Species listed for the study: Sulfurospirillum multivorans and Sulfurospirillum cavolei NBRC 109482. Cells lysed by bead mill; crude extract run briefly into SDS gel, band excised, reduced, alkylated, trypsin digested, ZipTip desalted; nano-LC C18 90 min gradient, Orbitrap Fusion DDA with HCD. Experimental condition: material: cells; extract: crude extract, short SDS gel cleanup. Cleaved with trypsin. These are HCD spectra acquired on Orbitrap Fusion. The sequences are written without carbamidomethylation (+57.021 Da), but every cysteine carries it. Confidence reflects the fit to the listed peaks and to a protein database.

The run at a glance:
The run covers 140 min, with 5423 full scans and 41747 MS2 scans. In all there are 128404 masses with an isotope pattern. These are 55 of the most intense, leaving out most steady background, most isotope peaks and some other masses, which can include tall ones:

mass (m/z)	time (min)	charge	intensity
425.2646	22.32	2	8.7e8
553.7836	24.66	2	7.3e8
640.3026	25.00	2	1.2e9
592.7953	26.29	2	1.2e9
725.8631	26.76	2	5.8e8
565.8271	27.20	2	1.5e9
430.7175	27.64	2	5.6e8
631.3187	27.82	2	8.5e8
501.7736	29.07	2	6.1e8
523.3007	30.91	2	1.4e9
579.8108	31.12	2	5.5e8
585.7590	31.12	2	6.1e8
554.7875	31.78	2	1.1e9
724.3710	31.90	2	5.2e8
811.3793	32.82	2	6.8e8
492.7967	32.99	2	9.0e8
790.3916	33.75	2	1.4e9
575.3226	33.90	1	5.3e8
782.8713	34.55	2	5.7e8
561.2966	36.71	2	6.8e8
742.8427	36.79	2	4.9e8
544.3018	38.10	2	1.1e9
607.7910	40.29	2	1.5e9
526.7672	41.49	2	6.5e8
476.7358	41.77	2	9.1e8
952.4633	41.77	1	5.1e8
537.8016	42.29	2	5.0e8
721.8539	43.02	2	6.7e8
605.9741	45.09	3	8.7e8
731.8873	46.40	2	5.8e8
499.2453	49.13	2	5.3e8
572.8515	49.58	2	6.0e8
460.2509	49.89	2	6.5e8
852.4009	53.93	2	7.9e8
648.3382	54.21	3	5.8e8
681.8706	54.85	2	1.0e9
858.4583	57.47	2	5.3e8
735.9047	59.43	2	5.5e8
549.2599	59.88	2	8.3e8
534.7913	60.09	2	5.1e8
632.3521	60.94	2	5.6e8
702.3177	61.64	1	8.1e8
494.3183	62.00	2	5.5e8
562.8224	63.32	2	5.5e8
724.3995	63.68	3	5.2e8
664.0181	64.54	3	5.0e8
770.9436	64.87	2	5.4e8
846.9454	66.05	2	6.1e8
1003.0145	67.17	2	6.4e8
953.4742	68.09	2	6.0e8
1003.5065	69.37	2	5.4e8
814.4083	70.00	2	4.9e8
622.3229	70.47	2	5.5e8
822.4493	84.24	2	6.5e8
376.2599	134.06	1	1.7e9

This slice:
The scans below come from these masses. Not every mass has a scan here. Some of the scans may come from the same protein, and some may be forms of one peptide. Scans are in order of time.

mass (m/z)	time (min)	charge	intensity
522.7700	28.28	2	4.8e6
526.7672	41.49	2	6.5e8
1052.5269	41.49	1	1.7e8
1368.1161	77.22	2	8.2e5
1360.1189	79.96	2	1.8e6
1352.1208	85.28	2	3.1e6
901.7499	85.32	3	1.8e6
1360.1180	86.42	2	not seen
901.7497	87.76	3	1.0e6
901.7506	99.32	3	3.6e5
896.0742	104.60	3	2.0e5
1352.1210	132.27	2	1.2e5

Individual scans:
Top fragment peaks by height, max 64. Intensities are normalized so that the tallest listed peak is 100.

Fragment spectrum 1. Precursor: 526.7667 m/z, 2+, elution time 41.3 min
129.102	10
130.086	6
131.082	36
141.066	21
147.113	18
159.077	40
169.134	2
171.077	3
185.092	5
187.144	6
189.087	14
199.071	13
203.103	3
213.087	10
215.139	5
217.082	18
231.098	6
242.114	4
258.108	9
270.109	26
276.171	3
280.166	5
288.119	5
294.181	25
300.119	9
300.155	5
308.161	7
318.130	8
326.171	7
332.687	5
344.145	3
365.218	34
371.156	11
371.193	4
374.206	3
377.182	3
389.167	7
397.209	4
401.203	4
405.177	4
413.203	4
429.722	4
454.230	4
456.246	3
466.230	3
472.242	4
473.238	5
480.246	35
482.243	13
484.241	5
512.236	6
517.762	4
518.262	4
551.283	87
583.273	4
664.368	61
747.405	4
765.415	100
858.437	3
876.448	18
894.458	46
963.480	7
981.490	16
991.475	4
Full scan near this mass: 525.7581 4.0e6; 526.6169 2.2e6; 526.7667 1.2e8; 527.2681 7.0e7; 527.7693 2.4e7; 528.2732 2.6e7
Call: ASETLADAFK (confidence 0.99)
Source protein: Outer membrane porin (SMUL_0627, A0AA86ALN7)
Identified fragments:
y1-H2O	129.102
y1-NH3	130.086
a2	131.082
b2-H2O	141.066
y1	147.113
b2	159.077
internal-TL-CO	187.144
internal-SE-CO	189.087
internal-SE-H2O	199.071
internal-ET-CO	203.103
internal-ET-H2O	213.087
internal-TL	215.139
internal-SE	217.082
internal-ET	231.098
internal-ADA	258.108
b3-H2O	270.109
y2-H2O	276.171
b3	288.119
y2	294.181
internal-SET-H2O	300.119
internal-LAD	300.155
internal-SET	318.130
y6++	332.687
y3	365.218
b4-H2O	371.156
internal-LADA	371.193
y7-H2O++	374.206
b4	389.167
internal-TLAD	401.203
internal-ADAF	405.177
y4	480.246
y9-H2O++	482.243
b5-H2O	484.241
prec-H2O++	517.762
prec-H2O++ iso1	518.262
y5	551.283
y6	664.368
y7-H2O	747.405
y7	765.415
y8-H2O	876.448
y8	894.458
y9-H2O	963.480
y9	981.490

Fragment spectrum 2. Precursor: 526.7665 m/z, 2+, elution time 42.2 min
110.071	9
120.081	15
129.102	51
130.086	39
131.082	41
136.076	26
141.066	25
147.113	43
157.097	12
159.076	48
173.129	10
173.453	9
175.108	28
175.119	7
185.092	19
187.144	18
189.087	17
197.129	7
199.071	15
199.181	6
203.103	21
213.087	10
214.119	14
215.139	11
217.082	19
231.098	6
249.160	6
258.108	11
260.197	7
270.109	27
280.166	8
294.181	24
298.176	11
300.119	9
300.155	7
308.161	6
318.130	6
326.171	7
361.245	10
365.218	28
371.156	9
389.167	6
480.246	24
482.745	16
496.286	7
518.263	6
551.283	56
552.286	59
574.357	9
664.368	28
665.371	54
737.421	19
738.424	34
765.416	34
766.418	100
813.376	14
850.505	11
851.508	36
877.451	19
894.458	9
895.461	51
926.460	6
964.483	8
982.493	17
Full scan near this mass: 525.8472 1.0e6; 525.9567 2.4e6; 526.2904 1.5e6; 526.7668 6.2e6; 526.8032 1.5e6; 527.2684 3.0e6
Same precursor as scan 1. Recurring here: that scan's y1, y2, y3, y4, y5, y6, y7 and y8.
Call: ASETLADAFK (confidence 0.99)
Source protein: Outer membrane porin (SMUL_0627, A0AA86ALN7)
Identified fragments:
immonium F	120.081
y1-H2O	129.102
y1-NH3	130.086
a2	131.082
b2-H2O	141.066
y1	147.113
b2	159.076
internal-ADA	258.108
b3-H2O	270.109
y2	294.181
internal-SET-H2O	300.119
internal-LAD	300.155
internal-SET	318.130
y3	365.218
b4-H2O	371.156
b4	389.167
y4	480.246
y5	551.283
y6	664.368
y7	765.416
y8	894.458

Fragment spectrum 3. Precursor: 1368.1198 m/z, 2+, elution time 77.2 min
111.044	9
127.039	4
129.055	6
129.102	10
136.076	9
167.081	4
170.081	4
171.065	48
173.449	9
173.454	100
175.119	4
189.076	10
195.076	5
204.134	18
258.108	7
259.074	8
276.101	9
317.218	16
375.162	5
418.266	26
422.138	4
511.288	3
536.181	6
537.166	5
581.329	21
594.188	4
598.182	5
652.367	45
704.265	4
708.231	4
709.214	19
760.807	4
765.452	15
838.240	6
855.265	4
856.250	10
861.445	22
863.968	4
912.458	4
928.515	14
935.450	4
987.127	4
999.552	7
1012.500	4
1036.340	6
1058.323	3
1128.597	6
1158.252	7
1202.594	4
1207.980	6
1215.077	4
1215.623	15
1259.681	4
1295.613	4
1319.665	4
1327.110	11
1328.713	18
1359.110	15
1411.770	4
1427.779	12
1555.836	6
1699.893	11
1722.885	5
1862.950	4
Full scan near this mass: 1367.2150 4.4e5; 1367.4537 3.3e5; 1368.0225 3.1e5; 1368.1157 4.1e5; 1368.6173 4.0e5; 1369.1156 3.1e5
Call: QM(ox)YDGDM(ox)YGSGAVLSEAYIAYTIGK (confidence 0.99)
Source protein: Outer membrane porin (SMUL_0627, A0AA86ALN7)
Identified fragments:
y1-H2O	129.102
immonium Y	136.076
y2	204.134
b2-NH3	259.074
b2	276.101
y3	317.218
y4	418.266
b3-NH3	422.138
b4-H2O	536.181
b4-NH3	537.166
y5	581.329
b5-NH3	594.188
y6	652.367
b6-H2O	708.231
b6-NH3	709.214
y7	765.452
b7-H2O	855.265
b7-NH3	856.250
y8	928.515
y9	999.552
b8	1036.340
y10	1128.597
y11	1215.623
y12	1328.713
prec-H2O++	1359.110
y13	1427.779
y15	1555.836
y17	1699.893
y18	1862.950

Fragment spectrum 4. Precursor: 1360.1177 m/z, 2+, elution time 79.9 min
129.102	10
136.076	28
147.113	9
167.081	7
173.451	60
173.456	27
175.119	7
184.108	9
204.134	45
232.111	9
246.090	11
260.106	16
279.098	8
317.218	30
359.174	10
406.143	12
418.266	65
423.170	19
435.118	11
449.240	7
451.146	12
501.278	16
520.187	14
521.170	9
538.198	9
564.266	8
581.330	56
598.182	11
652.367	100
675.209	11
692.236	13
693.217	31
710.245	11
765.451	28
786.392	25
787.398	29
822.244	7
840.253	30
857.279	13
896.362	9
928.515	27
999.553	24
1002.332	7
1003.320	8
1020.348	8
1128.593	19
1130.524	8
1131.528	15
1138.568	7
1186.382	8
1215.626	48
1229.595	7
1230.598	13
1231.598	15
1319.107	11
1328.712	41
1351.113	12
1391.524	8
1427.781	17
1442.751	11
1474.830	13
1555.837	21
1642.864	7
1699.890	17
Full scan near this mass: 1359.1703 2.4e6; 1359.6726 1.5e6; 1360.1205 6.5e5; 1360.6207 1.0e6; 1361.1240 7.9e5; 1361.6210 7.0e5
Against scan 3, this peptide measures about 16.00 Da lighter. Shared peaks include scan 3's y8, y9, y10, y11, y12, y13, y15 and y17. Shifted by that mass: that scan's b8 to 1020.348.
Call: QMYDGDM(ox)YGSGAVLSEAYIAYTIGK (confidence 0.99)
Source protein: Outer membrane porin (SMUL_0627, A0AA86ALN7)
Identified fragments:
y1-H2O	129.102
immonium Y	136.076
y1	147.113
y2	204.134
a2	232.111
b2	260.106
internal-YD	279.098
y3	317.218
b3-NH3	406.143
y4	418.266
b3	423.170
internal-DGDM(ox)	435.118
internal-IAYT	449.240
internal-YDGD	451.146
b4-H2O	520.187
b4-NH3	521.170
b4	538.198
y5	581.330
y6	652.367
b6-H2O	692.236
b6-NH3	693.217
b6	710.245
y7	765.451
b7-NH3	840.253
b7	857.279
y8	928.515
y9	999.553
b8-H2O	1002.332
b8-NH3	1003.320
b8	1020.348
y10	1128.593
y11	1215.626
y12	1328.712
prec-H2O++	1351.113
b13	1391.524
y13	1427.781
y15	1555.837
y16	1642.864
y17	1699.890

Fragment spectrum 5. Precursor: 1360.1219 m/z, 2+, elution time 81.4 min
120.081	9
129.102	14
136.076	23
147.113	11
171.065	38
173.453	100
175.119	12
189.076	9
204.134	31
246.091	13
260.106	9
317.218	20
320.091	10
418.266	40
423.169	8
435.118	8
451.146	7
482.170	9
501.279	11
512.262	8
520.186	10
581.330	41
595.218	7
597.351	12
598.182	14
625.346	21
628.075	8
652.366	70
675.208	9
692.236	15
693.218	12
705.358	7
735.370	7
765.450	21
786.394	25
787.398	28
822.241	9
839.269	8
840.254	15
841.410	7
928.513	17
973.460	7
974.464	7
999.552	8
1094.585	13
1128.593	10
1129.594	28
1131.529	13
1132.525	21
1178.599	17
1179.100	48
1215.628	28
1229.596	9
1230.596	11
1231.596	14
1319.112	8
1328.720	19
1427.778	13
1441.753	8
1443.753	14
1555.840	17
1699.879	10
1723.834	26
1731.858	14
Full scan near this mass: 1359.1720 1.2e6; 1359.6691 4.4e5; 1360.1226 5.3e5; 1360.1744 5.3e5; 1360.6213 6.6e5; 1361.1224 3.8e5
The same precursor as scan 4. Shared peaks include scan 4's y8, y9, y10, y11, y12, y13, y15 and y17.
Call: QMYDGDM(ox)YGSGAVLSEAYIAYTIGK (confidence 0.99)
Source protein: Outer membrane porin (SMUL_0627, A0AA86ALN7)
Identified fragments:
y1-H2O	129.102
immonium Y	136.076
y1	147.113
y2	204.134
b2	260.106
y3	317.218
internal-GDM(ox)	320.091
y4	418.266
b3	423.169
internal-DGDM(ox)	435.118
internal-YDGD	451.146
b4-H2O	520.186
y5	581.330
b5	595.218
y6	652.366
b6-H2O	692.236
b6-NH3	693.218
y7	765.450
b7-H2O	839.269
b7-NH3	840.254
y8	928.513
y9	999.552
y10	1128.593
y11	1215.628
y12	1328.720
y13	1427.778
y15	1555.840
y17	1699.879

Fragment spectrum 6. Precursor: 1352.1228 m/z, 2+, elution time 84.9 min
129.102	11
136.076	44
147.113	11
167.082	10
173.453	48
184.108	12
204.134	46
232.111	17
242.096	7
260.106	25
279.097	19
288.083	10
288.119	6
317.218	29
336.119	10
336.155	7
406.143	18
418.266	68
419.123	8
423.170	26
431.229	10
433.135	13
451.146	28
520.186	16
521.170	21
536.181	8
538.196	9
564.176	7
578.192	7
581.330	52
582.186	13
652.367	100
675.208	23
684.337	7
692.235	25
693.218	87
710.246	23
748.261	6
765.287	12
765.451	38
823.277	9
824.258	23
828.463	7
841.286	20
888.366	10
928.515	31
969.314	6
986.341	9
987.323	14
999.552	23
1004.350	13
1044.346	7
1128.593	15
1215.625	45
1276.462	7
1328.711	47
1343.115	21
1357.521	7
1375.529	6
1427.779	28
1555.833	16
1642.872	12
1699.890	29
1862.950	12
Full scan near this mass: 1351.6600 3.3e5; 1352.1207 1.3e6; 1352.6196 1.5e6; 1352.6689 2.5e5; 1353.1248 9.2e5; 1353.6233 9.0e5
Compared with scan 4, the neutral mass is about 15.99 Da lighter. Recurring here: scan 4's y9, y10, y11, y12, y13, y15, y16 and y17. Moved by the same mass: that scan's b7 to 841.286, b8 to 1004.350, b13 to 1375.529.
Call: QMYDGDMYGSGAVLSEAYIAYTIGK (confidence 0.99)
Source protein: Outer membrane porin (SMUL_0627, A0AA86ALN7)
Identified fragments:
y1-H2O	129.102
immonium Y	136.076
y1	147.113
y2	204.134
a2	232.111
b2-H2O	242.096
b2	260.106
internal-YD	279.097
internal-DGD	288.083
internal-SEA	288.119
y3	317.218
internal-YDG	336.119
internal-AYT	336.155
b3-NH3	406.143
y4	418.266
internal-DGDM	419.123
b3	423.170
internal-YDGD	451.146
b4-H2O	520.186
b4-NH3	521.170
b4	538.196
b5-NH3	578.192
y5	581.330
y6	652.367
b6-H2O	692.235
b6-NH3	693.218
b6	710.246
y7	765.451
b7-H2O	823.277
b7-NH3	824.258
b7	841.286
y8	928.515
b8-H2O	986.341
b8-NH3	987.323
y9	999.552
b8	1004.350
b9-NH3	1044.346
y10	1128.593
y11	1215.625
b12	1276.462
y12	1328.711
prec-H2O++	1343.115
b13-H2O	1357.521
b13	1375.529
y13	1427.779
y15	1555.833
y16	1642.872
y17	1699.890
y18	1862.950

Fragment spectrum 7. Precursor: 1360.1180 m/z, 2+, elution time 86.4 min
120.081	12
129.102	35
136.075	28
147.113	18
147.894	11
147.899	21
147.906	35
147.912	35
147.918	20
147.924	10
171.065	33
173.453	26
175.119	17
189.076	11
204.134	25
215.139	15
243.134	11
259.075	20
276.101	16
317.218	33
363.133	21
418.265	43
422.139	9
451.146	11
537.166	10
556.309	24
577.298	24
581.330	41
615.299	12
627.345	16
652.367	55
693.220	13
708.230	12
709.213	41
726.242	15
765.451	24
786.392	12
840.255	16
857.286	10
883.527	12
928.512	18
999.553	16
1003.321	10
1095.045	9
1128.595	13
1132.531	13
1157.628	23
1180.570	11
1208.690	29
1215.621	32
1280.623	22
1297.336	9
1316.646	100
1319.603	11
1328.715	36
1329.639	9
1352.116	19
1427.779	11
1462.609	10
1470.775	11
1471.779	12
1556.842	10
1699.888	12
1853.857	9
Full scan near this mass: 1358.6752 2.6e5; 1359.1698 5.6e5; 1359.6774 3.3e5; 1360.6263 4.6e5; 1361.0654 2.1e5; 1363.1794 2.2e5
Same precursor as scan 4, but 7 min later. A modification may sit on another residue here, which would move the fragments between the two sites. Shared peaks include scan 4's y7, y8, y9, y10, y11, y12, y13 and y17.
Call: QM(ox)YDGDMYGSGAVLSEAYIAYTIGK (confidence 0.99)
Source protein: Outer membrane porin (SMUL_0627, A0AA86ALN7)
Identified fragments:
y1-H2O	129.102
immonium Y	136.075
y1	147.113
y2	204.134
internal-TI	215.139
b2-NH3	259.075
b2	276.101
y3	317.218
y4	418.265
b3-NH3	422.139
internal-YDGD	451.146
b4-NH3	537.166
y5	581.330
y6	652.367
b6-H2O	708.230
b6-NH3	709.213
b6	726.242
y7	765.451
b7-NH3	840.255
b7	857.286
y8	928.512
y9	999.553
b8-NH3	1003.321
y10	1128.595
y22-NH3++	1132.531
y11	1215.621
y12	1328.715
y13	1427.779
y17	1699.888

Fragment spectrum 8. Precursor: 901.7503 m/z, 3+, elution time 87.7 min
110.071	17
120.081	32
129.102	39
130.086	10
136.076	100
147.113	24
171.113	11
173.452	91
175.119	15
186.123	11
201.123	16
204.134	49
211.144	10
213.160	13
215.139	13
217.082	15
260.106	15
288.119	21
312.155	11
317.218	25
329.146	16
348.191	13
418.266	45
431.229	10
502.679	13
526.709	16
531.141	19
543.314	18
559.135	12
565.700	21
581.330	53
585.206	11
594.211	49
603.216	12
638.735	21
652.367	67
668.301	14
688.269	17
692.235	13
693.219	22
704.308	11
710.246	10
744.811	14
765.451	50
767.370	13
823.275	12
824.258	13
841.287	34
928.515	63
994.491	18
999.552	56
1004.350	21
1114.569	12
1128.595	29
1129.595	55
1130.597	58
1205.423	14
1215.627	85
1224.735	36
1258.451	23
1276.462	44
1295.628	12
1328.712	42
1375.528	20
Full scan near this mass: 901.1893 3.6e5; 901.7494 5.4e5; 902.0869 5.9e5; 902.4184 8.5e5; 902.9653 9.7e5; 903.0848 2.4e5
The same neutral mass as scan 6, at another charge, but 3 min later. Recurring here: that scan's y5, y6, y7, y8, y9, y10, y11 and y12.
Call: QMYDGDMYGSGAVLSEAYIAYTIGK (confidence 0.99)
Source protein: Outer membrane porin (SMUL_0627, A0AA86ALN7)
Identified fragments:
y1-H2O	129.102
y1-NH3	130.086
immonium Y	136.076
y1	147.113
internal-AV	171.113
y2-H2O	186.123
y4-NH3++	201.123
y2	204.134
internal-VL	213.160
internal-TI	215.139
internal-SE	217.082
b2	260.106
internal-SEA	288.119
y3	317.218
internal-AYI	348.191
y4	418.266
y5	581.330
y6	652.367
b6-H2O	692.235
b6-NH3	693.219
b6	710.246
y7	765.451
b7-H2O	823.275
b7-NH3	824.258
b7	841.287
y8	928.515
y9	999.552
b8	1004.350
y10	1128.595
b11	1205.423
y11	1215.627
b12-H2O	1258.451
b12	1276.462
y12	1328.712
b13	1375.528

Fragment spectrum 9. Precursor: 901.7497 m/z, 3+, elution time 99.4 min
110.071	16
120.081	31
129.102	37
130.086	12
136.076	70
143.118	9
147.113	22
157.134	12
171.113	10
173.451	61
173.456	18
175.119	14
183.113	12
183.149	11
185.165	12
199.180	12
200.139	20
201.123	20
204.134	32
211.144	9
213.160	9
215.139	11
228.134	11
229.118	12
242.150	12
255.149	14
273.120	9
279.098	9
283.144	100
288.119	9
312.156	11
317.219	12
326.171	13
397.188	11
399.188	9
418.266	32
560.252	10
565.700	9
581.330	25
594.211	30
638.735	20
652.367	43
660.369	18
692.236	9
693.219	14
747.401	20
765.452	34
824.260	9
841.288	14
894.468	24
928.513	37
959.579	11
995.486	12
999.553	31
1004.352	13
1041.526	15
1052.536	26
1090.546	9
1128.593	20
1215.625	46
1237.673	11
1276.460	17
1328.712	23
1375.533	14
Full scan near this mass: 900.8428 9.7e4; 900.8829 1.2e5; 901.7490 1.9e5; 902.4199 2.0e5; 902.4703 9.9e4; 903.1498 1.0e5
The same precursor as scan 8, but 12 min later. The peaks in common include scan 8's y5, y6, y7, y8, y9, y10, y11 and y12.
Call: QMYDGDMYGSGAVLSEAYIAYTIGK (confidence 0.99)
Source protein: Outer membrane porin (SMUL_0627, A0AA86ALN7)
Identified fragments:
y1-H2O	129.102
y1-NH3	130.086
immonium Y	136.076
internal-AV-CO	143.118
y1	147.113
internal-AV	171.113
internal-VL-CO	185.165
y4-NH3++	201.123
y2	204.134
internal-VL	213.160
internal-TI	215.139
internal-GAV	228.134
internal-GSGA	273.120
internal-YD	279.098
internal-SEA	288.119
y3	317.219
y4	418.266
y5	581.330
y6	652.367
b6-H2O	692.236
b6-NH3	693.219
y7	765.452
b7-NH3	824.260
b7	841.288
y8	928.513
y9	999.553
b8	1004.352
y10	1128.593
y11	1215.625
b12	1276.460
y12	1328.712
b13	1375.533

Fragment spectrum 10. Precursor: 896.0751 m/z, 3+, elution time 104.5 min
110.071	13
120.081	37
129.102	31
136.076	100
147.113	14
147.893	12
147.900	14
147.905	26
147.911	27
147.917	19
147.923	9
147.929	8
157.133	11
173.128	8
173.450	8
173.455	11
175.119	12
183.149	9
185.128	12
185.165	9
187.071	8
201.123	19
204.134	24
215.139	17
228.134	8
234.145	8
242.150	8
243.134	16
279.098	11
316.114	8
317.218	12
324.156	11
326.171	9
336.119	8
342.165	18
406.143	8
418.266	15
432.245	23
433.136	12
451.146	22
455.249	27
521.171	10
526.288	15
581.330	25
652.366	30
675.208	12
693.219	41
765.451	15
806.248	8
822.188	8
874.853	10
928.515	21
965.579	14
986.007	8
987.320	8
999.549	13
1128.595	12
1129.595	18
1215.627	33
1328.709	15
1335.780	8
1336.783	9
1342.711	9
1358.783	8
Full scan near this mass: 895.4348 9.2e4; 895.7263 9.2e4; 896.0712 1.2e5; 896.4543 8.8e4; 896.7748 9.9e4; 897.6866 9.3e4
Compared with scan 9, this peptide measures about 17.02 Da lighter. Recurring here: scan 9's y5, y6, y7, y8, y9, y10, y11 and y12. Moved by the same mass: that scan's b8 to 987.320.
Call: (pyro)-QMYDGDMYGSGAVLSEAYIAYTIGK (confidence 0.99)
Source protein: Outer membrane porin (SMUL_0627, A0AA86ALN7)
Identified fragments:
y1-H2O	129.102
immonium Y	136.076
y1	147.113
internal-IA-CO	157.133
internal-IA	185.128
y4-NH3++	201.123
y2	204.134
internal-TI	215.139
internal-GAV	228.134
internal-YD	279.098
y3	317.218
internal-YDG	336.119
b3	406.143
y4	418.266
internal-YDGD	451.146
b4	521.171
y5	581.330
y6	652.366
b6-H2O	675.208
b6	693.219
y7	765.451
b7-H2O	806.248
y8	928.515
b8	987.320
y9	999.549
y10	1128.595
y11	1215.627
y12	1328.709

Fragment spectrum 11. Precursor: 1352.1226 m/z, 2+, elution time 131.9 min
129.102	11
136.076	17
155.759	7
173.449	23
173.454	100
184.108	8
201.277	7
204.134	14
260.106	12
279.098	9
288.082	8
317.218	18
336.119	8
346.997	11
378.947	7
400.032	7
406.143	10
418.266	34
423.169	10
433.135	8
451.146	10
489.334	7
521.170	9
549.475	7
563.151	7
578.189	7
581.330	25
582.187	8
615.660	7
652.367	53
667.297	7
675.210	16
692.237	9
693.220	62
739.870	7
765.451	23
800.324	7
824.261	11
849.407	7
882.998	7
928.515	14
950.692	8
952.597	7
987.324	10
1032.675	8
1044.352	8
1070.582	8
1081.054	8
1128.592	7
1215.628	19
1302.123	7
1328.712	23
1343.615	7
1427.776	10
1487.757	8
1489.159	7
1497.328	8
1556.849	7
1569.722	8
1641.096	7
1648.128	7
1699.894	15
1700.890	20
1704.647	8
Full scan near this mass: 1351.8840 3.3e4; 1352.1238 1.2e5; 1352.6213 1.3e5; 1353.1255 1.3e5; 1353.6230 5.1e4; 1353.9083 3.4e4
Same precursor as scan 6, but 47 min later. Recurring here: scan 6's y6, y7, y8, y10, y11, y12, y13 and y17.
Call: QMYDGDMYGSGAVLSEAYIAYTIGK (confidence 0.99)
Source protein: Outer membrane porin (SMUL_0627, A0AA86ALN7)
Identified fragments:
y1-H2O	129.102
immonium Y	136.076
y2	204.134
b2	260.106
internal-YD	279.098
internal-DGD	288.082
y3	317.218
internal-YDG	336.119
b3-NH3	406.143
y4	418.266
b3	423.169
internal-YDGD	451.146
b4-NH3	521.170
b5-NH3	578.189
y5	581.330
y6	652.367
b6-H2O	692.237
b6-NH3	693.220
y7	765.451
b7-NH3	824.261
y8	928.515
b8-NH3	987.324
b9-NH3	1044.352
y10	1128.592
y11	1215.628
y12	1328.712
prec-NH3++	1343.615
y13	1427.776
y17	1699.894
y17 iso1	1700.890

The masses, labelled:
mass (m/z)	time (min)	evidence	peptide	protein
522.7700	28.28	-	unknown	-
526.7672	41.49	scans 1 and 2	ASETLADAFK	Outer membrane porin (A0AA86ALN7)
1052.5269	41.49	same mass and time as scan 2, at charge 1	ASETLADAFK	Outer membrane porin (A0AA86ALN7)
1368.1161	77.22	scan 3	QM(ox)YDGDM(ox)YGSGAVLSEAYIAYTIGK	Outer membrane porin (A0AA86ALN7)
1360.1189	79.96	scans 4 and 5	QMYDGDM(ox)YGSGAVLSEAYIAYTIGK	Outer membrane porin (A0AA86ALN7)
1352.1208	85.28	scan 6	QMYDGDMYGSGAVLSEAYIAYTIGK	Outer membrane porin (A0AA86ALN7)
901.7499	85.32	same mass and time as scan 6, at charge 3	QMYDGDMYGSGAVLSEAYIAYTIGK	Outer membrane porin (A0AA86ALN7)
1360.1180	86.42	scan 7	QM(ox)YDGDMYGSGAVLSEAYIAYTIGK	Outer membrane porin (A0AA86ALN7)
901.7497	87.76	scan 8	QMYDGDMYGSGAVLSEAYIAYTIGK	Outer membrane porin (A0AA86ALN7)
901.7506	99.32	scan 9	QMYDGDMYGSGAVLSEAYIAYTIGK	Outer membrane porin (A0AA86ALN7)
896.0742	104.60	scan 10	(pyro)-QMYDGDMYGSGAVLSEAYIAYTIGK	Outer membrane porin (A0AA86ALN7)
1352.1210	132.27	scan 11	QMYDGDMYGSGAVLSEAYIAYTIGK	Outer membrane porin (A0AA86ALN7)

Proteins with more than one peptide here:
- Scans 1, 2, 3, 4, 5, 6, 7, 8, 9, 10 and 11: 2 peptides of Outer membrane porin (SMUL_0627, A0AA86ALN7). These scans cover residues 23-32 and 93-117 of its 442 residues.